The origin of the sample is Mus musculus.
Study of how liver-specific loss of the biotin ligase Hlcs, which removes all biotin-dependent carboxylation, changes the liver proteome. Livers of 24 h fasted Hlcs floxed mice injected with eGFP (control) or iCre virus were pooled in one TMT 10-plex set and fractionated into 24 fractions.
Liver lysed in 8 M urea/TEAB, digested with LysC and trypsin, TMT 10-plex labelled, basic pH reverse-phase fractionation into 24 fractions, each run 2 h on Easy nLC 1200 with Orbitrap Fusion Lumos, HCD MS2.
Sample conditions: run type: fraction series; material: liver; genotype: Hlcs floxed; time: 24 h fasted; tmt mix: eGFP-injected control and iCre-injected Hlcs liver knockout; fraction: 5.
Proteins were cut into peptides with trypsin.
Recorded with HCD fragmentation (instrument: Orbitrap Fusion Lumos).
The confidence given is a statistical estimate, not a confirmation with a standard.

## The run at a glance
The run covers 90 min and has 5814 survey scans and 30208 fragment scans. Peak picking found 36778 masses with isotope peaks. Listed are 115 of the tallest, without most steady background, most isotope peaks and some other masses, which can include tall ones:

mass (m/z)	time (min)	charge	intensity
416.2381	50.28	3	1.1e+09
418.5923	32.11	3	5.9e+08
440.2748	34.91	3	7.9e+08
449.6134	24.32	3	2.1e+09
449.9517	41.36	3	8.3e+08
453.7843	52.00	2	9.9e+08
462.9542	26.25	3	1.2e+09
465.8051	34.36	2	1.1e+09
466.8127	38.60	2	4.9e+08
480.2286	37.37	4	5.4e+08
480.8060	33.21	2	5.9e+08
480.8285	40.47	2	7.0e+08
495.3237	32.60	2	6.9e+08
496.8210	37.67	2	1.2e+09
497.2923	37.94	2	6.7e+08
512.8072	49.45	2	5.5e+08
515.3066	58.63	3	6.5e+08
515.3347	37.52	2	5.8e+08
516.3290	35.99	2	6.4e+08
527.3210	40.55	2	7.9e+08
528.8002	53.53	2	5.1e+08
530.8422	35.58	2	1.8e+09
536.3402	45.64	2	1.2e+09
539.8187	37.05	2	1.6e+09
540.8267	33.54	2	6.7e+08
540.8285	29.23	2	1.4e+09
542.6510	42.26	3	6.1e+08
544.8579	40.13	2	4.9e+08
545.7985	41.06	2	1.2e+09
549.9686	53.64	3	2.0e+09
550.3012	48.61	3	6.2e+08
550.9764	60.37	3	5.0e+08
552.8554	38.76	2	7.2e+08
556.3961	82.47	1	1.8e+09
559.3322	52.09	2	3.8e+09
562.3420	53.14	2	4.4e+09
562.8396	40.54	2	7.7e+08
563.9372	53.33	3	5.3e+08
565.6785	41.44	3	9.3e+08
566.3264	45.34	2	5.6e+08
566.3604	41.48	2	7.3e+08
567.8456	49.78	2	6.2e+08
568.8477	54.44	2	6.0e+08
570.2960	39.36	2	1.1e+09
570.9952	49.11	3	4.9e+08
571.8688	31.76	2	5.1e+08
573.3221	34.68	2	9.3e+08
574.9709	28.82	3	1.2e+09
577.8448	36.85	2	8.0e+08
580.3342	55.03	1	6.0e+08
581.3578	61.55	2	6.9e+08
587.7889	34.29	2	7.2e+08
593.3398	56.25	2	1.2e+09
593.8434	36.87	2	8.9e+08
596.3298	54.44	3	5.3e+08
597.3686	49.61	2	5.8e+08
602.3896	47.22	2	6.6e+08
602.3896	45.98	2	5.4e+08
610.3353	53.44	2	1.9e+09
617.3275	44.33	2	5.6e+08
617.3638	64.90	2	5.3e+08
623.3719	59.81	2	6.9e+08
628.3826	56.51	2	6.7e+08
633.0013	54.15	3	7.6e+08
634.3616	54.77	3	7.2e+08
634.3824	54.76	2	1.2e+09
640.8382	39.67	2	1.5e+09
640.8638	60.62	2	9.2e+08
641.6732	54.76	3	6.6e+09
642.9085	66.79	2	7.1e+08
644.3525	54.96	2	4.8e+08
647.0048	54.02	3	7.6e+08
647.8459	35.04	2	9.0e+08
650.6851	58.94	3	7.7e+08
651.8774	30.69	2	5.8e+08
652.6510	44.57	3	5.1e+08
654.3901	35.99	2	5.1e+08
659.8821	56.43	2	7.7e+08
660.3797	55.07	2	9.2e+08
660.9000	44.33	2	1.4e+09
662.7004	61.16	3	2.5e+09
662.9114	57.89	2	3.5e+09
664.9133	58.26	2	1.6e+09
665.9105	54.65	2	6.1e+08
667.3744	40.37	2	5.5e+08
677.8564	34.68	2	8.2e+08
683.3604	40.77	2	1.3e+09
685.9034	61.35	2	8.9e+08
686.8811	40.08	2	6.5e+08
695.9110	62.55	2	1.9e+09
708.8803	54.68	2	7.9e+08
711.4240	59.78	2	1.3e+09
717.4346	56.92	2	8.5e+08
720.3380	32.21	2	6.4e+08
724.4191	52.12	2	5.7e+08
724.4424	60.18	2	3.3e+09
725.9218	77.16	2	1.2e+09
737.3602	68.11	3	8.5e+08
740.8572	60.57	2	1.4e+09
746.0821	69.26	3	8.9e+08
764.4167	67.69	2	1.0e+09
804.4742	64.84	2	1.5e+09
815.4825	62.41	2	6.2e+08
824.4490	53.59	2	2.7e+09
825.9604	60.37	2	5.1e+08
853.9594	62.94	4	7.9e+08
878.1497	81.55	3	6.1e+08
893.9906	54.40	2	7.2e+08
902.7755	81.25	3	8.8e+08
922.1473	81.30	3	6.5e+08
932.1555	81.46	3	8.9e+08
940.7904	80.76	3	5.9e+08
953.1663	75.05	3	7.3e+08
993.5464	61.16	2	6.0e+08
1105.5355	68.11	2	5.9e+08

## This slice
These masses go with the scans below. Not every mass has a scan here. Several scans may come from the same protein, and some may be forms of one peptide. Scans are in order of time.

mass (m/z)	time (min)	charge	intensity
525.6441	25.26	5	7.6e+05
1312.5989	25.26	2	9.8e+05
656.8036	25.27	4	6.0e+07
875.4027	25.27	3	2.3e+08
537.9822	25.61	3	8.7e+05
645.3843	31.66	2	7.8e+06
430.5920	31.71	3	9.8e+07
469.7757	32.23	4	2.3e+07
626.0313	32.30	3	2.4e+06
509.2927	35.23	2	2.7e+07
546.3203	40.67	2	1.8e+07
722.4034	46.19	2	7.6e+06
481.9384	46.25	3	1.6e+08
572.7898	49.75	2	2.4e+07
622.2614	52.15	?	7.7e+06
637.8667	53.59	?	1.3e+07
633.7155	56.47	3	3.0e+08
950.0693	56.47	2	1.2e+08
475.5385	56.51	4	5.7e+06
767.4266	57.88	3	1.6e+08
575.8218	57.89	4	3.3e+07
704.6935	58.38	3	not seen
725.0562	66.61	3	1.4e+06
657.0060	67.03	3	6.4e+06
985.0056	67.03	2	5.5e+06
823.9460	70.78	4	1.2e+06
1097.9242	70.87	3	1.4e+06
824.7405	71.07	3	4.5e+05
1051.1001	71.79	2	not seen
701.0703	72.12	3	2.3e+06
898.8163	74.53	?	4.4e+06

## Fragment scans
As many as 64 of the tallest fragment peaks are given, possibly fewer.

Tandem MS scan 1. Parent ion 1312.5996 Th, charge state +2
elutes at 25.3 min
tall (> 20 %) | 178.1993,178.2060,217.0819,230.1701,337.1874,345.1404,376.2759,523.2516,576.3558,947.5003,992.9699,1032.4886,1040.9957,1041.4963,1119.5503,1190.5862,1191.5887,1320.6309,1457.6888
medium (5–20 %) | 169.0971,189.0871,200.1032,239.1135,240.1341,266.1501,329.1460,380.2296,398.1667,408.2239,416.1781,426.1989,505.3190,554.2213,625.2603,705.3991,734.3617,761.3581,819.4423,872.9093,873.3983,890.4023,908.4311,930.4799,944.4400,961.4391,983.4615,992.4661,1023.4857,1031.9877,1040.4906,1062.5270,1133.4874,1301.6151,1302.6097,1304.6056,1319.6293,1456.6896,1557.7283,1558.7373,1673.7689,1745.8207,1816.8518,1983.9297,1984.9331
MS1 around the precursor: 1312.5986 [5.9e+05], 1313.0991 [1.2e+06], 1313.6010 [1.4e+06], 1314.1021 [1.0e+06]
Assigned peaks: 376.2759 is y1 | 505.3190 is y2 | 576.3558 is y3 | 705.3991 is y4 | 819.4423 is y5 | 947.5003 is y6 | 1062.5270 is y7 | 1119.5503 is y8 | 1190.5862 is y9 | 1319.6293 is y10 | 1456.6896 is y11 | 1557.7283 is y12 | 1040.4906 is y18^2 | 217.0819 is b2 | 345.1404 is b3 | 416.1781 is b4 | 930.4799 is y6-NH3 | 1301.6151 is y10-H2O | 1302.6097 is y10-NH3 | 983.4615 is y17-NH3^2 | 1031.9877 is y18-NH3^2 | 398.1667 is b4-H2O | 189.0871 is a2 | 240.1341 is PAA internal | 266.1501 is PPA internal | 329.1460 is EQA internal | 337.1874 is PPAA internal | 408.2239 is PPAAA internal | 426.1989 is QAEP internal | 523.2516 is PPAAAD internal | 230.1701 is whole tag | 1032.4886 is y18-NH3^2 13C | 1191.5887 is y9 13C | 1558.7373 is y12 13C
Candidate peptides:
  SEQAEPPAAADTHEAGDQNEAEK(tmt)	99%
From: Na(+)/H(+) exchange regulatory cofactor NHE-RF1 (Nherf1, P70441)

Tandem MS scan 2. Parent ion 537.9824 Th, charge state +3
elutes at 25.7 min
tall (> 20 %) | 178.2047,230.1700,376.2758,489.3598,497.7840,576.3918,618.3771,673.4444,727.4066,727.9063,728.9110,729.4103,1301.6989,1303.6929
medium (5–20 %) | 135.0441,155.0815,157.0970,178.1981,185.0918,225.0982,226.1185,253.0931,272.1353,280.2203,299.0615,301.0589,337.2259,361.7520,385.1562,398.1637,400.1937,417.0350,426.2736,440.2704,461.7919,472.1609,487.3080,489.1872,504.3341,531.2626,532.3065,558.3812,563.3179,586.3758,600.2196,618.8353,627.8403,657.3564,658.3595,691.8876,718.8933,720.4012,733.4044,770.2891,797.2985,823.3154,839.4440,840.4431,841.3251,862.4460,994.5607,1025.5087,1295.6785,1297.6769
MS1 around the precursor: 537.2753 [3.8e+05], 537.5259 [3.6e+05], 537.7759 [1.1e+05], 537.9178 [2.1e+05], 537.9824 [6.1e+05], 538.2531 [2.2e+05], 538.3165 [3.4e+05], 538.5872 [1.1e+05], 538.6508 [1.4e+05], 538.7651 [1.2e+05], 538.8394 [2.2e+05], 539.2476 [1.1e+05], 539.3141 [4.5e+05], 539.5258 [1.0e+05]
Assigned peaks: 376.2758 is y1 | 504.3341 is y2 | 618.3771 is y3 | 733.4044 is y4 | 862.4460 is y5 | 1025.5087 is y6 | 440.2704 is b3^2 | 994.5607 is b4 | 497.7840 is b4^2 | 618.8353 is b6^2 | 487.3080 is y2-NH3 | 532.3065 is precursor-NH3^3 | 230.1700 is whole tag
Candidate peptides:
  (tmt)-K(tmt)YEDNQK(tmt)	99%
From: Laminin subunit beta-1 (Lamb1, P02469)

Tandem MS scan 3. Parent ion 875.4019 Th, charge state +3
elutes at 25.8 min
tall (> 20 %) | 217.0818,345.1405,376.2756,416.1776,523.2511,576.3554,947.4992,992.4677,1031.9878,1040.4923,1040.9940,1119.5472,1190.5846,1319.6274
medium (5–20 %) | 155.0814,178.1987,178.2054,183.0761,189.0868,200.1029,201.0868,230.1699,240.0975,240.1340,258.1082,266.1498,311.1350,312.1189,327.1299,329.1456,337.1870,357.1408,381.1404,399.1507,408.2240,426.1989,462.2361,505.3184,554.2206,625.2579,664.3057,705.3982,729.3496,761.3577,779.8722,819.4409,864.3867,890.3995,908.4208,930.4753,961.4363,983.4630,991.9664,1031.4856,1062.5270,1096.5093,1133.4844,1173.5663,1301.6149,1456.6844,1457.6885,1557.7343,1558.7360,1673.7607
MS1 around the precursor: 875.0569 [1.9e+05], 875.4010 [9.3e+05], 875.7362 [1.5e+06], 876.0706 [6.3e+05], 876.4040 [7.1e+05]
Same neutral mass as scan 1, in a different charge state. The peaks in common include that scan's y6, y7, y8, y9, y10, y11, y12 and y18^2.
Assigned peaks: 376.2756 is y1 | 505.3184 is y2 | 576.3554 is y3 | 705.3982 is y4 | 819.4409 is y5 | 947.4992 is y6 | 1062.5270 is y7 | 1119.5472 is y8 | 1190.5846 is y9 | 1319.6274 is y10 | 1456.6844 is y11 | 1557.7343 is y12 | 991.9664 is y17^2 | 1040.4923 is y18^2 | 217.0818 is b2 | 345.1405 is b3 | 416.1776 is b4 | 930.4753 is y6-NH3 | 523.2511 is y7-NH3^2 | 1173.5663 is y9-NH3 | 1301.6149 is y10-H2O | 1031.4856 is y18-H2O^2 | 1031.9878 is y18-NH3^2 | 1096.5093 is y19-NH3^2 | 327.1299 is b3-H2O | 399.1507 is b4-NH3 | 189.0868 is a2 | 183.0761 is AE-H2O internal | 200.1029 is QA internal | 201.0868 is AE internal | 240.0975 is EQ-H2O internal | 240.1340 is PAA internal | 258.1082 is EQ internal | 266.1498 is PPA internal | 311.1350 is EQA-H2O internal | 329.1456 is EQA internal | 337.1870 is PPAA internal | 408.2240 is PPAAA internal | 426.1989 is QAEP internal | 230.1699 is whole tag | 1457.6885 is y11 13C | 1558.7360 is y12 13C
Candidate peptides:
  SEQAEPPAAADTHEAGDQNEAEK(tmt)	99%
From: Na(+)/H(+) exchange regulatory cofactor NHE-RF1 (Nherf1, P70441)

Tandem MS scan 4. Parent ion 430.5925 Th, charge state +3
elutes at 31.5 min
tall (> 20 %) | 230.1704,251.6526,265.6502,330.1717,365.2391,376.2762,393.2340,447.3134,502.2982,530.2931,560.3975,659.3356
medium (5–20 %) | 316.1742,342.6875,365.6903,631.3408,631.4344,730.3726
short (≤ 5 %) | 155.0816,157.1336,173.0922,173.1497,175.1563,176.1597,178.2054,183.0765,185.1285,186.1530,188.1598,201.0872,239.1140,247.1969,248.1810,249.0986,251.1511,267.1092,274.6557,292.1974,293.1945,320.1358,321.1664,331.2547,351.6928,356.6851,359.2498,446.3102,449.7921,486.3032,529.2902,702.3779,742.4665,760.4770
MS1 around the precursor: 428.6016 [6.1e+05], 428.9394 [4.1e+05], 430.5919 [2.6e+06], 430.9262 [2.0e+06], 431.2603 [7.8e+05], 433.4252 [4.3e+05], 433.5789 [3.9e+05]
Assigned peaks: 376.2762 is y1 | 447.3134 is y2 | 560.3975 is y3 | 631.4344 is y4 | 760.4770 is y5 | 393.2340 is b1 | 530.2931 is b2 | 265.6502 is b2^2 | 659.3356 is b3 | 330.1717 is b3^2 | 730.3726 is b4 | 365.6903 is b4^2 | 359.2498 is y1-NH3 | 742.4665 is y5-H2O | 321.1664 is b3-H2O^2 | 356.6851 is b4-H2O^2 | 365.2391 is a1 | 502.2982 is a2 | 631.3408 is a3 | 702.3779 is a4 | 157.1336 is AL-CO internal | 173.0922 is EA-CO internal | 183.0765 is EA-H2O internal | 185.1285 is AL internal | 201.0872 is EA internal | 239.1140 is HE-CO internal | 249.0986 is HE-H2O internal | 267.1092 is HE internal | 230.1704 is whole tag
Candidate peptides:
  (tmt)-YHEALAK(tmt)	99%
From: Superoxide dismutase [Mn], mitochondrial (Sod2, P09671)

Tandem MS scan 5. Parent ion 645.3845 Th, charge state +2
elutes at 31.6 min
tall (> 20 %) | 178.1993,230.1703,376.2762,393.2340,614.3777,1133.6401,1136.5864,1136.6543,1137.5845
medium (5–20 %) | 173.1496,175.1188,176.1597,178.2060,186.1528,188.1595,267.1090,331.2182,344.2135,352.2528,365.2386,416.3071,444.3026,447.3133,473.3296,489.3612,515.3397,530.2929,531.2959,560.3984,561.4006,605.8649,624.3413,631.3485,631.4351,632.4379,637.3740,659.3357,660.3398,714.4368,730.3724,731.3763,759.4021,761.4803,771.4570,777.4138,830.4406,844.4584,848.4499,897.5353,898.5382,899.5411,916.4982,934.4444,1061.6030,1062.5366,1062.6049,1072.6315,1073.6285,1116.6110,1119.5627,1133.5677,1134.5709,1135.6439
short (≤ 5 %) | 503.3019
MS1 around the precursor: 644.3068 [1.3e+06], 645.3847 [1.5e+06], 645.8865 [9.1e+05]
The same neutral mass as scan 4, in a different charge state and at about the same time. Shared peaks include scan 4's b1, b2, b3, b4, y1, y2, y3 and y4.
Assigned peaks: 376.2762 is y1 | 447.3133 is y2 | 560.3984 is y3 | 631.4351 is y4 | 897.5353 is y6 | 393.2340 is b1 | 530.2929 is b2 | 659.3357 is b3 | 730.3724 is b4 | 365.2386 is a1 | 230.1703 is whole tag
Candidate peptides:
  (tmt)-YHEALAK(tmt)	99%
From: Superoxide dismutase [Mn], mitochondrial (Sod2, P09671)

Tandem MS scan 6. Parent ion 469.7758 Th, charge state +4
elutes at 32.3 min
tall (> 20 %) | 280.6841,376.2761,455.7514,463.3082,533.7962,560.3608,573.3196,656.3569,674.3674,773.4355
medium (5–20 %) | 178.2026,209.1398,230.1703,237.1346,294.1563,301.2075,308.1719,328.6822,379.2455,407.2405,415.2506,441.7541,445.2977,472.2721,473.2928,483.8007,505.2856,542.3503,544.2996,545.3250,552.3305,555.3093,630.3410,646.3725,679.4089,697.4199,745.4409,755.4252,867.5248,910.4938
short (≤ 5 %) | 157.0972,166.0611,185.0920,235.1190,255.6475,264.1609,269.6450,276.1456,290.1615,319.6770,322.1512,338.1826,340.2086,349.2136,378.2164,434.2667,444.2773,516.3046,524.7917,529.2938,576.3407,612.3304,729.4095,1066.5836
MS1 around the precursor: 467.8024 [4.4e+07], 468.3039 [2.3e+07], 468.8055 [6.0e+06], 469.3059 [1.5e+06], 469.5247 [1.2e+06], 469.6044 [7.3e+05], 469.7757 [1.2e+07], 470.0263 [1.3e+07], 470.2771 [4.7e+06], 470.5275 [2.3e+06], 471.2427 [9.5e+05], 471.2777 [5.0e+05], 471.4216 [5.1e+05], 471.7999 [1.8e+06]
Assigned peaks: 376.2761 is y1 | 463.3082 is y2 | 560.3608 is y3 | 280.6841 is y3^2 | 697.4199 is y4 | 349.2136 is y4^2 | 867.5248 is y6 | 434.2667 is y6^2 | 483.8007 is y7^2 | 552.3305 is y8^2 | 301.2075 is b1 | 415.2506 is b2 | 472.2721 is b3 | 573.3196 is b4 | 674.3674 is b5 | 773.4355 is b6 | 910.4938 is b7 | 455.7514 is b7^2 | 505.2856 is b8^2 | 1066.5836 is b9 | 533.7962 is b9^2 | 445.2977 is y2-H2O | 542.3503 is y3-H2O | 679.4089 is y4-H2O | 340.2086 is y4-H2O^2 | 555.3093 is b4-H2O | 656.3569 is b5-H2O | 755.4252 is b6-H2O | 524.7917 is b9-H2O^2 | 444.2773 is a3 | 545.3250 is a4 | 646.3725 is a5 | 745.4409 is a6 | 157.0972 is VG internal | 185.0920 is PS internal | 209.1398 is VH-CO internal | 235.1190 is HP internal | 237.1346 is VH internal | 294.1563 is HVG internal | 308.1719 is GIH internal | 322.1512 is HPS internal | 338.1826 is TVH internal | 407.2405 is HVGI internal | 230.1703 is whole tag
Candidate peptides:
  (tmt)-ANGTTVHVGIHPSK(tmt)	99%
From: Large ribosomal subunit protein uL24 (Rpl26, P61255)

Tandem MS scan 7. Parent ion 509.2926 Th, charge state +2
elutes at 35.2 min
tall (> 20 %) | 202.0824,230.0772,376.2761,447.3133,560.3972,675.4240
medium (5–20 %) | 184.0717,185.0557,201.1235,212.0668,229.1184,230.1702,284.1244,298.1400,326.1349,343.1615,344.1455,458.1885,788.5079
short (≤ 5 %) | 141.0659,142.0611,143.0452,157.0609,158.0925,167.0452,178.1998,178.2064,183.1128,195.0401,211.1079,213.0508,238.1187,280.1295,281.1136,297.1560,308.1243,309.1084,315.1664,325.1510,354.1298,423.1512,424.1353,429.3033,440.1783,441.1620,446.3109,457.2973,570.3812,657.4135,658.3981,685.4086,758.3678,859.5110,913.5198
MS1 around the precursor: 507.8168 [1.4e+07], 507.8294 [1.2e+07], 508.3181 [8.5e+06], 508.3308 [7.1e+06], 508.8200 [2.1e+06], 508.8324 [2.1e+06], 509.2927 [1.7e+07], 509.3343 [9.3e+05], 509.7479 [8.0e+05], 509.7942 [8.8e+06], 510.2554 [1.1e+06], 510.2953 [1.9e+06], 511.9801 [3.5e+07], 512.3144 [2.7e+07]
Assigned peaks: 376.2761 is y1 | 447.3133 is y2 | 560.3972 is y3 | 675.4240 is y4 | 788.5079 is y5 | 230.0772 is b2 | 343.1615 is b3 | 458.1885 is b4 | 429.3033 is y2-H2O | 657.4135 is y4-H2O | 658.3981 is y4-NH3 | 212.0668 is b2-H2O | 213.0508 is b2-NH3 | 325.1510 is b3-H2O | 326.1349 is b3-NH3 | 440.1783 is b4-H2O | 441.1620 is b4-NH3 | 202.0824 is a2 | 315.1664 is a3 | 201.1235 is DI-CO internal | 229.1184 is DI internal | 344.1455 is DID internal | 230.1702 is whole tag
Candidate peptides:
  NDIDIAK(tmt)	65%
  NDIDLAK(tmt)	30%
These differ only by I and L, which have the same mass.
From: Interferon-inducible GTPase 1 (Iigp1, Q9QZ85)

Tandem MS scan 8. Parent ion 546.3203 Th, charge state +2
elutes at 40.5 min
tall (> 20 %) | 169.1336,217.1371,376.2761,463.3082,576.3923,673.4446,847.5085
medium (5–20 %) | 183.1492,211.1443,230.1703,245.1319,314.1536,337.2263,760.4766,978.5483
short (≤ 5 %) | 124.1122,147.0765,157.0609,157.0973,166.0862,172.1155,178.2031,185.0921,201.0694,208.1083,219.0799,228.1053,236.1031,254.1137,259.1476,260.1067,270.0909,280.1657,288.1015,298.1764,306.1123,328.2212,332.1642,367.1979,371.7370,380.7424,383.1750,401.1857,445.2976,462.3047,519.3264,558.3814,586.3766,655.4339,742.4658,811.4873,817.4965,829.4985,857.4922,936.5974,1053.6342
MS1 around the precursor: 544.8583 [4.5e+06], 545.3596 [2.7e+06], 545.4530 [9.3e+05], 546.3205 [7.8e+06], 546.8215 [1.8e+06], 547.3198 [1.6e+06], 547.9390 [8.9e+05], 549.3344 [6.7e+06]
Assigned peaks: 376.2761 is y1 | 463.3082 is y2 | 576.3923 is y3 | 673.4446 is y4 | 337.2263 is y4^2 | 760.4766 is y5 | 380.7424 is y5^2 | 847.5085 is y6 | 978.5483 is y7 | 245.1319 is b2 | 332.1642 is b3 | 445.2976 is y2-H2O | 558.3814 is y3-H2O | 655.4339 is y4-H2O | 328.2212 is y4-H2O^2 | 742.4658 is y5-H2O | 371.7370 is y5-H2O^2 | 829.4985 is y6-H2O | 314.1536 is b3-H2O | 401.1857 is b4-H2O | 217.1371 is a2 | 157.0973 is SP-CO internal | 183.1492 is PL-CO internal | 185.0921 is SP internal | 201.0694 is MS-H2O internal | 211.1443 is PL internal | 219.0799 is MS internal | 280.1657 is SPL-H2O internal | 288.1015 is MSS-H2O internal | 298.1764 is SPL internal | 306.1123 is MSS internal | 230.1703 is whole tag
Candidate peptides:
  IMSSPLSK(tmt)	99%
From: Large ribosomal subunit protein uL24 (Rpl26, P61255)

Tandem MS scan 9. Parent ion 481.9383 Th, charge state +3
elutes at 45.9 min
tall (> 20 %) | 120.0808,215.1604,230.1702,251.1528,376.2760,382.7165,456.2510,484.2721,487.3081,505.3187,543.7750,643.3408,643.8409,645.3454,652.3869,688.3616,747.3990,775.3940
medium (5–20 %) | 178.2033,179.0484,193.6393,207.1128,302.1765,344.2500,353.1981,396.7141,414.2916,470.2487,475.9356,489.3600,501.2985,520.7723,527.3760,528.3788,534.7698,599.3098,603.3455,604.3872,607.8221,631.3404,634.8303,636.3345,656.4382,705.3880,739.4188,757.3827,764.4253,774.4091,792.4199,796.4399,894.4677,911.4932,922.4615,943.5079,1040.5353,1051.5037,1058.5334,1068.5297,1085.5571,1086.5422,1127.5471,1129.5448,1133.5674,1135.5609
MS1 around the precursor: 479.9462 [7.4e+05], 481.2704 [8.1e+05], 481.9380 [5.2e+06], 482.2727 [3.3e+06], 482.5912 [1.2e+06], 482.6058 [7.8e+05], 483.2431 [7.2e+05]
Assigned peaks: 376.2760 is y1 | 505.3187 is y2 | 652.3869 is y3 | 739.4188 is y4 | 796.4399 is y5 | 943.5079 is y6 | 1058.5334 is y7 | 193.6393 is b1^2 | 501.2985 is b2 | 251.1528 is b2^2 | 705.3880 is b4 | 353.1981 is b4^2 | 792.4199 is b5 | 396.7141 is b5^2 | 470.2487 is b6^2 | 1068.5297 is b7 | 534.7698 is b7^2 | 487.3081 is y2-H2O | 484.2721 is b2-NH3 | 631.3404 is b3-NH3 | 688.3616 is b4-NH3 | 774.4091 is b5-H2O | 775.3940 is b5-NH3 | 922.4615 is b6-NH3 | 1051.5037 is b7-NH3 | 764.4253 is a5 | 1040.5353 is a7 | 475.9356 is precursor-H2O^3 | 120.0808 is imm F | 230.1702 is whole tag
Candidate peptides:
  (tmt)-RDFGSFEK(tmt)	99%
From: Superoxide dismutase [Mn], mitochondrial (Sod2, P09671)

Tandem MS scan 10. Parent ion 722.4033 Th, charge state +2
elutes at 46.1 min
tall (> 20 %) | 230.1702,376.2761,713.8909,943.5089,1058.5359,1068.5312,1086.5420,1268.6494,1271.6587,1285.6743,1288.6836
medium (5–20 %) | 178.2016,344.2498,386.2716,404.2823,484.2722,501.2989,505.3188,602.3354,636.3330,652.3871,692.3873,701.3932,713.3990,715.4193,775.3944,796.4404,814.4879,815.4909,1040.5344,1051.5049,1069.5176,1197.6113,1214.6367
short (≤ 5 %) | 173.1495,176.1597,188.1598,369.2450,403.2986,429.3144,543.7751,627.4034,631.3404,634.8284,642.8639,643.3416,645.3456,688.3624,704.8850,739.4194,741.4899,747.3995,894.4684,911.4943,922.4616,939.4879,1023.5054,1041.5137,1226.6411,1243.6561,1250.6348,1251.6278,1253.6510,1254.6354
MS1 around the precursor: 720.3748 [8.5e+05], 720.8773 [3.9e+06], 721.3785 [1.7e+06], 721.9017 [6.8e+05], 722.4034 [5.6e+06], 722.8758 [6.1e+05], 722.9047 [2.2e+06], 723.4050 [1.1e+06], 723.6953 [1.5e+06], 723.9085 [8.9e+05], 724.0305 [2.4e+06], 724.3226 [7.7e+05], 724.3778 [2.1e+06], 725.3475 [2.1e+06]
The same neutral mass as scan 9, at another charge and at about the same time. The peaks in common include that scan's b7, y1, y2, y3, y4, y5, y6 and y7.
Assigned peaks: 376.2761 is y1 | 505.3188 is y2 | 652.3871 is y3 | 739.4194 is y4 | 796.4404 is y5 | 943.5089 is y6 | 1058.5359 is y7 | 386.2716 is b1 | 501.2989 is b2 | 939.4879 is b6 | 1068.5312 is b7 | 1040.5344 is y7-H2O | 1041.5137 is y7-NH3 | 484.2722 is b2-NH3 | 631.3404 is b3-NH3 | 688.3624 is b4-NH3 | 775.3944 is b5-NH3 | 922.4616 is b6-NH3 | 1051.5049 is b7-NH3 | 911.4943 is a6 | 713.3990 is precursor-H2O^2 | 713.8909 is precursor-NH3^2 | 230.1702 is whole tag
Candidate peptides:
  (tmt)-RDFGSFEK(tmt)	99%
From: Superoxide dismutase [Mn], mitochondrial (Sod2, P09671)

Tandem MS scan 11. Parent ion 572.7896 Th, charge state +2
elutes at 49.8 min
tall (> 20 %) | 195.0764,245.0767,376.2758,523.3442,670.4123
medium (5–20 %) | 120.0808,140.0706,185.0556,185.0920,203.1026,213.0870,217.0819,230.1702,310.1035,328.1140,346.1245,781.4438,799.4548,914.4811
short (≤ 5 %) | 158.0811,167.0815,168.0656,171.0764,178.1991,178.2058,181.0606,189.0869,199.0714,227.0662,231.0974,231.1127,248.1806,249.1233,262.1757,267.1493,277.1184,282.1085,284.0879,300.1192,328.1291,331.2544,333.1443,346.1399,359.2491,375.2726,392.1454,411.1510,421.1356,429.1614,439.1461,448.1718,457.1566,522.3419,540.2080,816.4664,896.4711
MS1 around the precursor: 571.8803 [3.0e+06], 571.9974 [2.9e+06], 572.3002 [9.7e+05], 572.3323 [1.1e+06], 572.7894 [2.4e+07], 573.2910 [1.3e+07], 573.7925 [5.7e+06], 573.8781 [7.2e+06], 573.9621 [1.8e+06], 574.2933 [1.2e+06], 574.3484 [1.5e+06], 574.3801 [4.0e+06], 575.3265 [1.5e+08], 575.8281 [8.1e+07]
Assigned peaks: 376.2758 is y1 | 523.3442 is y2 | 670.4123 is y3 | 799.4548 is y4 | 914.4811 is y5 | 231.0974 is b2 | 346.1245 is b3 | 359.2491 is y1-NH3 | 781.4438 is y4-H2O | 896.4711 is y5-H2O | 213.0870 is b2-H2O | 328.1140 is b3-H2O | 457.1566 is b4-H2O | 203.1026 is a2 | 189.0869 is TD-CO internal | 199.0714 is TD-H2O internal | 217.0819 is TD internal | 227.0662 is DE-H2O internal | 245.0767 is DE internal | 249.1233 is EF-CO internal | 277.1184 is EF internal | 392.1454 is DEF internal | 120.0808 is imm F | 230.1702 is whole tag
Candidate peptides:
  ETDEFFK(tmt)	99%
From: Na(+)/H(+) exchange regulatory cofactor NHE-RF1 (Nherf1, P70441)

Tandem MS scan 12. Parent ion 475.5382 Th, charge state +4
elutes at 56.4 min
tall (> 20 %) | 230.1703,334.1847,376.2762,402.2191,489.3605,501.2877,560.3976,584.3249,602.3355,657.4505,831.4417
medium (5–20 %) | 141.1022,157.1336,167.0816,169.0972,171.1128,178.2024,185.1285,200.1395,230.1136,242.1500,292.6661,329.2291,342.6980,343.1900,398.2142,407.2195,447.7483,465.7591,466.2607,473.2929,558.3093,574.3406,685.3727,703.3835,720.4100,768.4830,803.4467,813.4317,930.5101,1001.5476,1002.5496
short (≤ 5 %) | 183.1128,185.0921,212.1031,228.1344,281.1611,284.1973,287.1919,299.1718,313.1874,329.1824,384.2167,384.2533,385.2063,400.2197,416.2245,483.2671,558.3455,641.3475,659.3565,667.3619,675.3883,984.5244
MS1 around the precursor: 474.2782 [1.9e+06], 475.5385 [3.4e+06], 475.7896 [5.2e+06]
Assigned peaks: 376.2762 is y1 | 489.3605 is y2 | 560.3976 is y3 | 657.4505 is y4 | 329.2291 is y4^2 | 287.1919 is b1 | 402.2191 is b2 | 501.2877 is b3 | 602.3355 is b4 | 703.3835 is b5 | 831.4417 is b6 | 930.5101 is b7 | 1001.5476 is b8 | 768.4830 is y5-NH3 | 584.3249 is b4-H2O | 685.3727 is b5-H2O | 813.4317 is b6-H2O | 984.5244 is b8-NH3 | 473.2929 is a3 | 574.3406 is a4 | 675.3883 is a5 | 803.4467 is a6 | 141.1022 is PA-CO internal | 157.1336 is AL-CO internal | 169.0972 is PA internal | 171.1128 is VA internal | 185.1285 is AL internal | 200.1395 is QV-CO internal | 212.1031 is TQ-H2O internal | 228.1344 is QV internal | 230.1136 is TQ internal | 242.1500 is LQ internal | 284.1973 is VAL internal | 299.1718 is QVA internal | 313.1874 is ALQ internal | 329.1824 is TQV internal | 400.2197 is TQVA internal | 230.1703 is whole tag | 1002.5496 is b8 13C
Candidate peptides:
  (tmt)-GDVTTQVALQPALK(tmt)	99%
From: Superoxide dismutase [Mn], mitochondrial (Sod2, P09671)

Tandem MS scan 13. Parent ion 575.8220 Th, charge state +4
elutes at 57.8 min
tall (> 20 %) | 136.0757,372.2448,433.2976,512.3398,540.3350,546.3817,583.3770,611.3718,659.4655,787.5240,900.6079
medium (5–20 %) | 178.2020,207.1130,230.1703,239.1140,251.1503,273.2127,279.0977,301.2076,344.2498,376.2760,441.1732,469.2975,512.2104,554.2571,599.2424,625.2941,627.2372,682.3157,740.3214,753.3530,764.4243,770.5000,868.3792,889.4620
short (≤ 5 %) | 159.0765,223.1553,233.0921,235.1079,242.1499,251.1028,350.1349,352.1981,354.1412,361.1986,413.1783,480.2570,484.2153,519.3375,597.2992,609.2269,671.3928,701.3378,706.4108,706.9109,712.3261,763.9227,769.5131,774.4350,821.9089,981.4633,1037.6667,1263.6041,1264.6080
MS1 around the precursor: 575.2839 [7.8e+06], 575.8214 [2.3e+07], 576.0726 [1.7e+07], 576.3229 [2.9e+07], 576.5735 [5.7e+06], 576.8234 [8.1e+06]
Assigned peaks: 376.2760 is y1 | 433.2976 is y2 | 546.3817 is y3 | 659.4655 is y4 | 787.5240 is y5 | 900.6079 is y6 | 1037.6667 is y7 | 519.3375 is y7^2 | 706.4108 is y11^2 | 763.9227 is y12^2 | 301.2076 is b1 | 372.2448 is b2 | 469.2975 is b3 | 540.3350 is b4 | 611.3718 is b5 | 774.4350 is b6 | 889.4620 is b7 | 1263.6041 is b11 | 770.5000 is y5-NH3 | 273.2127 is a1 | 344.2498 is a2 | 512.3398 is a4 | 583.3770 is a5 | 159.0765 is AS internal | 207.1130 is AY-CO internal | 223.1553 is HL-CO internal | 235.1079 is AY internal | 239.1140 is TH internal | 242.1499 is LQ internal | 251.1028 is YD-CO internal | 251.1503 is HL internal | 279.0977 is YD internal | 350.1349 is AYD internal | 352.1981 is THL internal | 354.1412 is DTH internal | 441.1732 is SDTH internal | 480.2570 is THLQ internal | 136.0757 is imm Y | 230.1703 is whole tag | 706.9109 is y11^2 13C | 1264.6080 is b11 13C
Candidate peptides:
  (tmt)-AAPAAYDASDTHLQILGK(tmt)	99%
From: Guanidinoacetate N-methyltransferase (Gamt, O35969)

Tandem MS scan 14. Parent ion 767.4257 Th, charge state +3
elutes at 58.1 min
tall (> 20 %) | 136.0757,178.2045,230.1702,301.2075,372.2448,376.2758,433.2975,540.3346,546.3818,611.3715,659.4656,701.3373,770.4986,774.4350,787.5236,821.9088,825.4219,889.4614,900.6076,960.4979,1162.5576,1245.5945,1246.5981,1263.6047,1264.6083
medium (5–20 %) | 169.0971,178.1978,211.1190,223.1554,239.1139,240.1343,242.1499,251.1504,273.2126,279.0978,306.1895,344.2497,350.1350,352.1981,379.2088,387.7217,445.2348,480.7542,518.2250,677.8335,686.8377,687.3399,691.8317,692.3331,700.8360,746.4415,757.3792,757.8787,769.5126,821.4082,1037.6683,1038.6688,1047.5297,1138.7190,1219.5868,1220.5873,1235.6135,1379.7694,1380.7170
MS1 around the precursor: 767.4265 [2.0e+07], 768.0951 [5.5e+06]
The same neutral mass as scan 13, in a different charge state and at about the same time. Recurring here: that scan's b11, y1, y2, y3, y4, y5, y6 and y7.
Assigned peaks: 376.2758 is y1 | 433.2975 is y2 | 546.3818 is y3 | 659.4656 is y4 | 787.5236 is y5 | 900.6076 is y6 | 1037.6683 is y7 | 1138.7190 is y8 | 301.2075 is b1 | 372.2448 is b2 | 540.3346 is b4 | 611.3715 is b5 | 774.4350 is b6 | 889.4614 is b7 | 960.4979 is b8 | 1047.5297 is b9 | 1162.5576 is b10 | 1263.6047 is b11 | 700.8360 is b12^2 | 757.3792 is b13^2 | 821.4082 is b14^2 | 770.4986 is y5-NH3 | 1245.5945 is b11-H2O | 691.8317 is b12-H2O^2 | 273.2126 is a1 | 344.2497 is a2 | 746.4415 is a6 | 1235.6135 is a11 | 169.0971 is AP internal | 211.1190 is TH-CO internal | 223.1554 is HL-CO internal | 239.1139 is TH internal | 240.1343 is APA internal | 242.1499 is LQ internal | 251.1504 is HL internal | 279.0978 is YD internal | 350.1350 is AYD internal | 352.1981 is THL internal | 379.2088 is HLQ internal | 518.2250 is PAAYD internal | 136.0757 is imm Y | 230.1702 is whole tag | 701.3373 is b12^2 13C | 757.8787 is b13^2 13C | 1246.5981 is b11-H2O 13C | 1264.6083 is b11 13C
Candidate peptides:
  (tmt)-AAPAAYDASDTHLQILGK(tmt)	99%
From: Guanidinoacetate N-methyltransferase (Gamt, O35969)

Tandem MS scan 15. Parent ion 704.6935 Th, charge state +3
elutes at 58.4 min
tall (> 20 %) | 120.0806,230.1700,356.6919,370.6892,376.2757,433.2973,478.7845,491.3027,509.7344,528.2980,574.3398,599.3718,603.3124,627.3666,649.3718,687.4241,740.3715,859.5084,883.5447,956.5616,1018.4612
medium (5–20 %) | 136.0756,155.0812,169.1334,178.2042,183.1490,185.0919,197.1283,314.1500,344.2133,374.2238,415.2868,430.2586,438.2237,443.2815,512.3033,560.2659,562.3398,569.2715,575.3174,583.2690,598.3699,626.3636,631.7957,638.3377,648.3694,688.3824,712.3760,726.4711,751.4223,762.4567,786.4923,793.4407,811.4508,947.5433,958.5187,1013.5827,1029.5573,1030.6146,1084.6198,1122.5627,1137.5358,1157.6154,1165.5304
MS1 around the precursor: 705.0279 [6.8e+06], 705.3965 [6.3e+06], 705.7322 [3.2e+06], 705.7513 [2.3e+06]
Assigned peaks: 376.2757 is y1 | 491.3027 is y2 | 638.3377 is y3 | 751.4223 is y4 | 947.5433 is y6 | 344.2133 is b1 | 443.2815 is b2 | 603.3124 is b3 | 740.3715 is b4 | 370.6892 is b4^2 | 1018.4612 is b6 | 509.7344 is b6^2 | 1165.5304 is b7 | 583.2690 is b7^2 | 631.7957 is b8^2 | 574.3398 is y3-CH4SO | 687.4241 is y4-CH4SO | 786.4923 is y5-CH4SO | 883.5447 is y6-CH4SO | 1030.6146 is y7-CH4SO | 415.2868 is a2 | 575.3174 is a3 | 712.3760 is a4 | 1137.5358 is a7 | 120.0806 is imm F | 136.0756 is imm Y | 230.1700 is whole tag
Candidate peptides:
  (tmt)-NVC(cam)HYDFPVLM(ox)DK(tmt)	99%
From: Interferon-inducible GTPase 1 (Iigp1, Q9QZ85)

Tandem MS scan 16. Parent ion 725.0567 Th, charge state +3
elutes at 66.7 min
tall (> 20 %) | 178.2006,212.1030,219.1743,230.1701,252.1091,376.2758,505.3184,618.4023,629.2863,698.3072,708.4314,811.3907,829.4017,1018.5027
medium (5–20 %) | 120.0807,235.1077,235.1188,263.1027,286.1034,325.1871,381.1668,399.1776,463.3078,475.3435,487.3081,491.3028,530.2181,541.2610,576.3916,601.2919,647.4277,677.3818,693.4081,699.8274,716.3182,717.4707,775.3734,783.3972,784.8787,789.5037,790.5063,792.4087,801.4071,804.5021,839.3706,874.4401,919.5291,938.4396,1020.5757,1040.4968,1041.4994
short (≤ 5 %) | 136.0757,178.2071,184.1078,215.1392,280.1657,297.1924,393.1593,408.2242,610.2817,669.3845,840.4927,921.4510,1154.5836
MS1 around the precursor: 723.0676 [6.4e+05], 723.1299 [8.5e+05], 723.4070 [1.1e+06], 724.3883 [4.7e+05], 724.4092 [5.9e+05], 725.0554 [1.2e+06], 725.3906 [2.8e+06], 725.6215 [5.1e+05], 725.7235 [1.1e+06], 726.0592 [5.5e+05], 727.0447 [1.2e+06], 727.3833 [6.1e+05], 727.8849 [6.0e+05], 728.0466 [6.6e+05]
Assigned peaks: 376.2758 is y1 | 505.3184 is y2 | 618.4023 is y3 | 717.4707 is y4 | 804.5021 is y5 | 919.5291 is y6 | 1020.5757 is y7 | 252.1091 is b2 | 399.1776 is b3 | 530.2181 is b4 | 629.2863 is b5 | 716.3182 is b6 | 829.4017 is b7 | 1040.4968 is b9 | 487.3081 is y2-H2O | 381.1668 is b3-H2O | 698.3072 is b6-H2O | 811.3907 is b7-H2O | 601.2919 is a5 | 801.4071 is a7 | 184.1078 is PN-CO internal | 212.1030 is PN internal | 215.1392 is IT internal | 325.1871 is LPN internal | 393.1593 is NFM internal | 541.2610 is PNITD internal | 120.0807 is imm F | 230.1701 is whole tag | 1041.4994 is b9 13C
Candidate peptides:
  HNFMVSLPNITDSVIEK(tmt)	99%
From: Interferon-inducible GTPase 1 (Iigp1, Q9QZ85)

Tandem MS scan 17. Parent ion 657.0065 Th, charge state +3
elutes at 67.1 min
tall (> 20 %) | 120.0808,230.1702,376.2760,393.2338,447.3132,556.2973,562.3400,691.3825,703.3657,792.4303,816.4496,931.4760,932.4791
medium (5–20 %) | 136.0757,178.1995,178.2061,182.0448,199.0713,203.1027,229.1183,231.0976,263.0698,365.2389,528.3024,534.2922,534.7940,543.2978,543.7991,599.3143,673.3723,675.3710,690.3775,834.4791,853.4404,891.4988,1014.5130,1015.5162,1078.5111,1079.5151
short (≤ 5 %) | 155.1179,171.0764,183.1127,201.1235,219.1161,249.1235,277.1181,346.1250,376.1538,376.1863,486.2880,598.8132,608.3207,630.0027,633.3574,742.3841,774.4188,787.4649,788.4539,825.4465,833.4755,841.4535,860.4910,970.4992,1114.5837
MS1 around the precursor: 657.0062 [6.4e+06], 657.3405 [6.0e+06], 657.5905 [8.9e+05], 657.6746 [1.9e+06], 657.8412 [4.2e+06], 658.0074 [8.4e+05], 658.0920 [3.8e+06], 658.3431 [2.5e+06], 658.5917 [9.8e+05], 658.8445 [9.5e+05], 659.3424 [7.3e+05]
Assigned peaks: 376.2760 is y1 | 447.3132 is y2 | 562.3400 is y3 | 691.3825 is y4 | 792.4303 is y5 | 891.4988 is y6 | 393.2338 is b1 | 556.2973 is b2 | 703.3657 is b3 | 816.4496 is b4 | 931.4760 is b5 | 1078.5111 is b6 | 673.3723 is y4-H2O | 774.4188 is y5-H2O | 1014.5130 is b6-CH4SO | 365.2389 is a1 | 528.3024 is a2 | 675.3710 is a3 | 788.4539 is a4 | 183.1127 is VT-H2O internal | 201.1235 is VT internal | 203.1027 is TE-CO internal | 229.1183 is LD internal | 231.0976 is TE internal | 263.0698 is DM(ox) internal | 346.1250 is TED internal | 376.1538 is LDM(ox) internal | 376.1863 is FLD internal | 120.0808 is imm F | 136.0757 is imm Y | 230.1702 is whole tag | 932.4791 is b5 13C | 1015.5162 is b6-CH4SO 13C
Candidate peptides:
  (tmt)-YYFLDM(ox)VTEDAK(tmt)	99%
From: Interferon-inducible GTPase 1 (Iigp1, Q9QZ85)

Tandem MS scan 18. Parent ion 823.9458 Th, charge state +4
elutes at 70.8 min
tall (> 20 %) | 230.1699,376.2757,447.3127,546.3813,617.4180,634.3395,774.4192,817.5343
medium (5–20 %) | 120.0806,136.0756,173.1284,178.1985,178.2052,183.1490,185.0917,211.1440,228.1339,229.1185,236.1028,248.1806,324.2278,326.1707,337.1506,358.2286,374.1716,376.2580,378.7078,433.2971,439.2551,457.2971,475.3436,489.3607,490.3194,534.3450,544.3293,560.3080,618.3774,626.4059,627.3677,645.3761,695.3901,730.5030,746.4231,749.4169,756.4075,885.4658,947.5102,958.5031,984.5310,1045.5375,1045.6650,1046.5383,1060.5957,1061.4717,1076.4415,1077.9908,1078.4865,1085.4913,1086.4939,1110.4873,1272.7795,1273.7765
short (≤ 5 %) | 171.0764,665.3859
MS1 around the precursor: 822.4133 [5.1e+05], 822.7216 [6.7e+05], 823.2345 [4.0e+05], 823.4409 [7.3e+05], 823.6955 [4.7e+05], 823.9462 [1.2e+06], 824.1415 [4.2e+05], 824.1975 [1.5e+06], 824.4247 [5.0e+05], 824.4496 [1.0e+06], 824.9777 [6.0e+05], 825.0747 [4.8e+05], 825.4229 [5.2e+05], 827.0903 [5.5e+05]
Assigned peaks: 376.2757 is y1 | 447.3127 is y2 | 546.3813 is y3 | 617.4180 is y4 | 730.5030 is y5 | 817.5343 is y6 | 1272.7795 is y10 | 358.2286 is b1 | 457.2971 is b2 | 544.3293 is b3 | 645.3761 is b4 | 774.4192 is b5 | 958.5031 is b7 | 1045.5375 is b8 | 627.3677 is b4-H2O | 756.4075 is b5-H2O | 746.4231 is a5 | 183.1490 is PI-CO internal | 185.0917 is PS internal | 211.1440 is PI internal | 228.1339 is LN internal | 229.1185 is LD internal | 324.2278 is PIL internal | 326.1707 is DPI internal | 439.2551 is DPIL internal | 230.1699 is whole tag | 1046.5383 is b8 13C | 1273.7765 is y10 13C
Candidate peptides:
  (tmt)-QVSTEPSSTSSSSSDPILDLNISLAVAK(tmt) with an M+1 precursor	99%
From: Na(+)/H(+) exchange regulatory cofactor NHE-RF1 (Nherf1, P70441)

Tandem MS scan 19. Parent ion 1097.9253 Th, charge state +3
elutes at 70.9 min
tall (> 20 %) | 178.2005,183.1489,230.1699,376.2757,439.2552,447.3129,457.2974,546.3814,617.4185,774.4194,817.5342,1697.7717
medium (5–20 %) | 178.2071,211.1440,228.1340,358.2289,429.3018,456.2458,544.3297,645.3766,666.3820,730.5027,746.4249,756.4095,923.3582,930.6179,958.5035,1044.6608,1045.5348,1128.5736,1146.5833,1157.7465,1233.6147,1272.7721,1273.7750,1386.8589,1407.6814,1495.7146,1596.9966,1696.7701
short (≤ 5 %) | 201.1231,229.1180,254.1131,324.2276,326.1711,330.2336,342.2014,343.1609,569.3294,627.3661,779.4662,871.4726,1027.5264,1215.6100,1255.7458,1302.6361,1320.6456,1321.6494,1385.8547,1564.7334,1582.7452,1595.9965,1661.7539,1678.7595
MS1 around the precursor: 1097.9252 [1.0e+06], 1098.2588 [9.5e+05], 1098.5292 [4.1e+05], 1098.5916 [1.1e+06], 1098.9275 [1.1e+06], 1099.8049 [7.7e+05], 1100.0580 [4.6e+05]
Assigned peaks: 376.2757 is y1 | 447.3129 is y2 | 546.3814 is y3 | 617.4185 is y4 | 730.5027 is y5 | 817.5342 is y6 | 930.6179 is y7 | 1044.6608 is y8 | 1157.7465 is y9 | 1272.7721 is y10 | 1385.8547 is y11 | 1595.9965 is y13 | 358.2289 is b1 | 457.2974 is b2 | 544.3297 is b3 | 645.3766 is b4 | 774.4194 is b5 | 871.4726 is b6 | 958.5035 is b7 | 1045.5348 is b8 | 1146.5833 is b9 | 1233.6147 is b10 | 1320.6456 is b11 | 1407.6814 is b12 | 1696.7701 is b15 | 1255.7458 is y10-NH3 | 627.3661 is b4-H2O | 756.4095 is b5-H2O | 1027.5264 is b8-H2O | 1128.5736 is b9-H2O | 1215.6100 is b10-H2O | 1302.6361 is b11-H2O | 1678.7595 is b15-H2O | 330.2336 is a1 | 429.3018 is a2 | 746.4249 is a5 | 183.1489 is PI-CO internal | 201.1231 is IS internal | 211.1440 is PI internal | 228.1340 is LN internal | 229.1180 is LD internal | 324.2276 is PIL internal | 326.1711 is DPI internal | 342.2014 is ILD internal | 343.1609 is DLN internal | 439.2552 is DPIL internal | 456.2458 is LDLN internal | 666.3820 is PILDLN internal | 230.1699 is whole tag | 1273.7750 is y10 13C | 1321.6494 is b11 13C | 1386.8589 is y11 13C | 1596.9966 is y13 13C | 1697.7717 is b15 13C
Candidate peptides:
  (tmt)-QVSTEPSSTSSSSSDPILDLNISLAVAK(tmt)	99%
From: Na(+)/H(+) exchange regulatory cofactor NHE-RF1 (Nherf1, P70441)

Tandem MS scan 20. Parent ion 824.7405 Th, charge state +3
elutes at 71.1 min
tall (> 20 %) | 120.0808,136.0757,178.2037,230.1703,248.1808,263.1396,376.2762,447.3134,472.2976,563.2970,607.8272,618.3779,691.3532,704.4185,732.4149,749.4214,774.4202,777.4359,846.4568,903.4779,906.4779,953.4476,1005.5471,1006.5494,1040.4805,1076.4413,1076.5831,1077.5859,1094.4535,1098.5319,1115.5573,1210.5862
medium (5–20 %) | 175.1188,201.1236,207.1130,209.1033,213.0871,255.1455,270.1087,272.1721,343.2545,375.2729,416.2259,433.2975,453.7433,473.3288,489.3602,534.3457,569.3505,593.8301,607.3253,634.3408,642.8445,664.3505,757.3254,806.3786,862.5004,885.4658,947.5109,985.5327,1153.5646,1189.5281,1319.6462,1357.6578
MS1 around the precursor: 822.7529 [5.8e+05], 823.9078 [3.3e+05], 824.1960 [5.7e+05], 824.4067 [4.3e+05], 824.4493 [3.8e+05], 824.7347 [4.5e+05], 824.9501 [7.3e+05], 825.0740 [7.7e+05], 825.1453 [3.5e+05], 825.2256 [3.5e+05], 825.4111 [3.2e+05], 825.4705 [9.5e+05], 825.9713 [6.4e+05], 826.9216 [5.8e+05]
Assigned peaks: 175.1188 is y1 | 272.1721 is y2 | 416.2259 is y4 | 563.2970 is y5 | 691.3532 is y6 | 806.3786 is y7 | 953.4476 is y8 | 1040.4805 is y9 | 1153.5646 is y10 | 1210.5862 is y11 | 1357.6578 is y12 | 343.2545 is b1 | 472.2976 is b2 | 569.3505 is b3 | 732.4149 is b4 | 846.4568 is b5 | 903.4779 is b6 | 1115.5573 is b8 | 1319.6462 is b10 | 255.1455 is y2-NH3 | 885.4658 is b6-H2O | 1098.5319 is b8-NH3 | 704.4185 is a4 | 270.1087 is GPD internal | 120.0808 is imm F | 136.0757 is imm Y | 230.1703 is whole tag
Candidate peptides:
  (tmt)-IEPYNGPDFGISFDQFGSPR	99%
From: Protein phosphatase 1 regulatory subunit 3B (Ppp1r3b, Q8C767)

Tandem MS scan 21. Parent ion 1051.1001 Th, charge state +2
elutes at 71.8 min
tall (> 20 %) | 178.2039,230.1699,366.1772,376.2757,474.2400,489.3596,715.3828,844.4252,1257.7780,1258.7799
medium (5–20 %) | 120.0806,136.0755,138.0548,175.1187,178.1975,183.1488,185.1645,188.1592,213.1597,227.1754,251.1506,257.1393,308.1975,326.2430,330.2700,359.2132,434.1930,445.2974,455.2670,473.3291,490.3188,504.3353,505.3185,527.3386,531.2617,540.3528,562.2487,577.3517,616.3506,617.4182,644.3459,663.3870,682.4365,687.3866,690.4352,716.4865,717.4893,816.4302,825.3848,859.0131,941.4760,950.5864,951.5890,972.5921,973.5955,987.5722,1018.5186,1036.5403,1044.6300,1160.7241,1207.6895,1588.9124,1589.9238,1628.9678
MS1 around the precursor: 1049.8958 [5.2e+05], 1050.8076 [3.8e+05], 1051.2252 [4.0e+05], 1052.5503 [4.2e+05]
Assigned peaks: 376.2757 is y1 | 490.3188 is y2 | 577.3517 is y3 | 690.4352 is y4 | 950.5864 is y6 | 1160.7241 is y8 | 1257.7780 is y9 | 359.2132 is b1 | 474.2400 is b2 | 531.2617 is b3 | 644.3459 is b4 | 715.3828 is b5 | 844.4252 is b6 | 941.4760 is b7 | 616.3506 is a4 | 687.3866 is a5 | 816.4302 is a6 | 308.1975 is PPI internal | 455.2670 is PPIF internal | 120.0806 is imm F | 230.1699 is whole tag | 951.5890 is y6 13C
Candidate peptides:
  (tmt)-EN(deam)GIAEPPIFLLSNK(tmt)	65%
  (tmt)-EN(deam)GIAEPPIFLISNK(tmt)	30%
These differ only by I and L, which have the same mass.
From: Interferon-inducible GTPase 1 (Iigp1, Q9QZ85)

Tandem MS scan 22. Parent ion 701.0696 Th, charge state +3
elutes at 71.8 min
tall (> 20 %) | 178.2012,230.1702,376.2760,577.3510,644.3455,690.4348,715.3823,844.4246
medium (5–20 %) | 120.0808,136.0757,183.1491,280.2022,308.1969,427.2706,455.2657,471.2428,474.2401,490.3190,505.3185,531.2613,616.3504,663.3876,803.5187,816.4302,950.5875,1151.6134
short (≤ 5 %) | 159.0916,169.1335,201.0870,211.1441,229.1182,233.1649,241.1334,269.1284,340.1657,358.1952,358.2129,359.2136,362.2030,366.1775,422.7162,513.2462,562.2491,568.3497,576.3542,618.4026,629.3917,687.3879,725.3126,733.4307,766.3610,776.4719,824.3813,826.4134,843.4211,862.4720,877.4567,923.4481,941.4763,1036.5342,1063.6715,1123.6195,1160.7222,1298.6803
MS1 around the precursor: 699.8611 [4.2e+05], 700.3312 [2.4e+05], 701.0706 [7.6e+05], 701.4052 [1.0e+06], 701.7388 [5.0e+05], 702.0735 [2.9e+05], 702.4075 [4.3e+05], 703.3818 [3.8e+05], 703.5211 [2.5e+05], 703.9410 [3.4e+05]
Assigned peaks: 376.2760 is y1 | 490.3190 is y2 | 577.3510 is y3 | 690.4348 is y4 | 803.5187 is y5 | 950.5875 is y6 | 1063.6715 is y7 | 1160.7222 is y8 | 629.3917 is y9^2 | 359.2136 is b1 | 474.2401 is b2 | 531.2613 is b3 | 644.3455 is b4 | 715.3823 is b5 | 844.4246 is b6 | 941.4763 is b7 | 1151.6134 is b9 | 1298.6803 is b10 | 513.2462 is b3-H2O | 826.4134 is b6-H2O | 616.3504 is a4 | 687.3879 is a5 | 816.4302 is a6 | 1123.6195 is a9 | 183.1491 is PI-CO internal | 201.0870 is AE internal | 211.1441 is PI internal | 308.1969 is PPI internal | 358.2129 is PIF internal | 455.2657 is PPIF internal | 568.3497 is PPIFL internal | 120.0808 is imm F | 230.1702 is whole tag
Candidate peptides:
  (tmt)-EN(deam)GIAEPPIFLLSNK(tmt)	65%
  (tmt)-EN(deam)GIAEPPIFLISNK(tmt)	30%
These differ only by I and L, which have the same mass.
From: Interferon-inducible GTPase 1 (Iigp1, Q9QZ85)

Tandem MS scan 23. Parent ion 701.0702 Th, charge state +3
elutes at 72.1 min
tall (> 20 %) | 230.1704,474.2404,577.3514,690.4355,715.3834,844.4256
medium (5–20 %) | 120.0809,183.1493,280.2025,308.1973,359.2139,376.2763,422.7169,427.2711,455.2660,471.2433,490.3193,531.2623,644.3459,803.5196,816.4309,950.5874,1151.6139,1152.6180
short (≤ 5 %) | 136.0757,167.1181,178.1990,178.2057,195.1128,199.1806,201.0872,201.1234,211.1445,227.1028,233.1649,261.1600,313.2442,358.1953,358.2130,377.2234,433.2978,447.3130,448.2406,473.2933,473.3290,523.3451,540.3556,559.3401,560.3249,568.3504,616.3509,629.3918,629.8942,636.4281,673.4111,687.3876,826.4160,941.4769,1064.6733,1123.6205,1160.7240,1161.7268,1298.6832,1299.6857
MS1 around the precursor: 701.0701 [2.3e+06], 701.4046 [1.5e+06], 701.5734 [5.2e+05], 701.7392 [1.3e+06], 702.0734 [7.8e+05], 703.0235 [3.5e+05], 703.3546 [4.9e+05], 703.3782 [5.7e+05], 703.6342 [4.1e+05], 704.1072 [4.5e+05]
Assigned peaks: 376.2763 is y1 | 490.3193 is y2 | 577.3514 is y3 | 690.4355 is y4 | 803.5196 is y5 | 950.5874 is y6 | 1160.7240 is y8 | 629.3918 is y9^2 | 359.2139 is b1 | 474.2404 is b2 | 531.2623 is b3 | 644.3459 is b4 | 715.3834 is b5 | 844.4256 is b6 | 941.4769 is b7 | 1151.6139 is b9 | 1298.6832 is b10 | 473.2933 is y2-NH3 | 559.3401 is y3-H2O | 560.3249 is y3-NH3 | 673.4111 is y4-NH3 | 826.4160 is b6-H2O | 616.3509 is a4 | 687.3876 is a5 | 816.4309 is a6 | 1123.6205 is a9 | 167.1181 is PP-CO internal | 183.1493 is PI-CO internal | 195.1128 is PP internal | 201.0872 is AE internal | 201.1234 is LS internal | 211.1445 is PI internal | 227.1028 is EP internal | 233.1649 is IF-CO internal | 261.1600 is IF internal | 308.1973 is PPI internal | 358.2130 is PIF internal | 455.2660 is PPIF internal | 568.3504 is PPIFL internal | 120.0809 is imm F | 230.1704 is whole tag | 1152.6180 is b9 13C | 1161.7268 is y8 13C | 1299.6857 is b10 13C
Candidate peptides:
  (tmt)-EN(deam)GIAEPPIFLLSNK(tmt)	65%
  (tmt)-EN(deam)GIAEPPIFLISNK(tmt)	30%
These differ only by I and L, which have the same mass.
From: Interferon-inducible GTPase 1 (Iigp1, Q9QZ85)

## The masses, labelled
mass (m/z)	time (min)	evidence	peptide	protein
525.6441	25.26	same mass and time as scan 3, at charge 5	SEQAEPPAAADTHEAGDQNEAEK(tmt)	Nherf1
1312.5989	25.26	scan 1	SEQAEPPAAADTHEAGDQNEAEK(tmt)	Nherf1
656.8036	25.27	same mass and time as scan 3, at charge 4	SEQAEPPAAADTHEAGDQNEAEK(tmt)	Nherf1
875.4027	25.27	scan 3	SEQAEPPAAADTHEAGDQNEAEK(tmt)	Nherf1
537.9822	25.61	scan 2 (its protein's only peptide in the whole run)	(tmt)-K(tmt)YEDNQK(tmt)	Lamb1 (rests on one peptide)
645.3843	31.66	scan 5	(tmt)-YHEALAK(tmt)	Sod2
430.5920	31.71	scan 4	(tmt)-YHEALAK(tmt)	Sod2
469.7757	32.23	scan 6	(tmt)-ANGTTVHVGIHPSK(tmt)	Rpl26
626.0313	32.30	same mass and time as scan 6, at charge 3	(tmt)-ANGTTVHVGIHPSK(tmt)	Rpl26
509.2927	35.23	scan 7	NDIDIAK(tmt) (I or L uncertain)	Iigp1
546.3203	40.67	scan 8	IMSSPLSK(tmt)	Rpl26
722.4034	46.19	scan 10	(tmt)-RDFGSFEK(tmt)	Sod2
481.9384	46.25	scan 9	(tmt)-RDFGSFEK(tmt)	Sod2
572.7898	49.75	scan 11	ETDEFFK(tmt)	Nherf1
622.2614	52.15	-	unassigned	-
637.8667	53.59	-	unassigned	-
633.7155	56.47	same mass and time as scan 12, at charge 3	(tmt)-GDVTTQVALQPALK(tmt)	Sod2
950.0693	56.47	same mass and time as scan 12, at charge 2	(tmt)-GDVTTQVALQPALK(tmt)	Sod2
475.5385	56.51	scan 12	(tmt)-GDVTTQVALQPALK(tmt)	Sod2
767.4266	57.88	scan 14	(tmt)-AAPAAYDASDTHLQILGK(tmt)	Gamt
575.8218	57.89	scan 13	(tmt)-AAPAAYDASDTHLQILGK(tmt)	Gamt
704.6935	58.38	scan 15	(tmt)-NVC(cam)HYDFPVLM(ox)DK(tmt)	Iigp1
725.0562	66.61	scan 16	HNFMVSLPNITDSVIEK(tmt)	Iigp1
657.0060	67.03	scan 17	(tmt)-YYFLDM(ox)VTEDAK(tmt)	Iigp1
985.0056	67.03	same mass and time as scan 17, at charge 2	(tmt)-YYFLDM(ox)VTEDAK(tmt)	Iigp1
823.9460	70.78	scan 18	(tmt)-QVSTEPSSTSSSSSDPILDLNISLAVAK(tmt) with an M+1 precursor	Nherf1
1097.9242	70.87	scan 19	(tmt)-QVSTEPSSTSSSSSDPILDLNISLAVAK(tmt)	Nherf1
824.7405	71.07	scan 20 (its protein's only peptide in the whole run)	(tmt)-IEPYNGPDFGISFDQFGSPR	Ppp1r3b (rests on one peptide)
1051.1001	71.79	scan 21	(tmt)-EN(deam)GIAEPPIFLLSNK(tmt) (I or L uncertain)	Iigp1
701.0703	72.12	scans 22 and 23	(tmt)-EN(deam)GIAEPPIFLLSNK(tmt) (I or L uncertain)	Iigp1
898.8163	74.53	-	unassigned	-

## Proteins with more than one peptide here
- Scans 1, 3, 11, 18 and 19: 3 peptides of Na(+)/H(+) exchange regulatory cofactor NHE-RF1 (Nherf1, P70441). These scans cover residues 117-139, 229-235 and 301-328 of its 355 residues.
- Scans 4, 5, 9, 10 and 12: 3 peptides of Superoxide dismutase [Mn], mitochondrial (Sod2, P09671). These scans cover residues 69-89 and 123-130 of its 222 residues.
- Scans 6 and 8: 2 peptides of Large ribosomal subunit protein uL24 (Rpl26, P61255). These scans cover residues 29-36 and 90-103 of its 145 residues.
- Scans 7, 15, 16, 17, 21, 22 and 23: 5 peptides of Interferon-inducible GTPase 1 (Iigp1, Q9QZ85). These scans cover residues 163-169, 219-246, 257-273 and 392-403 of its 413 residues.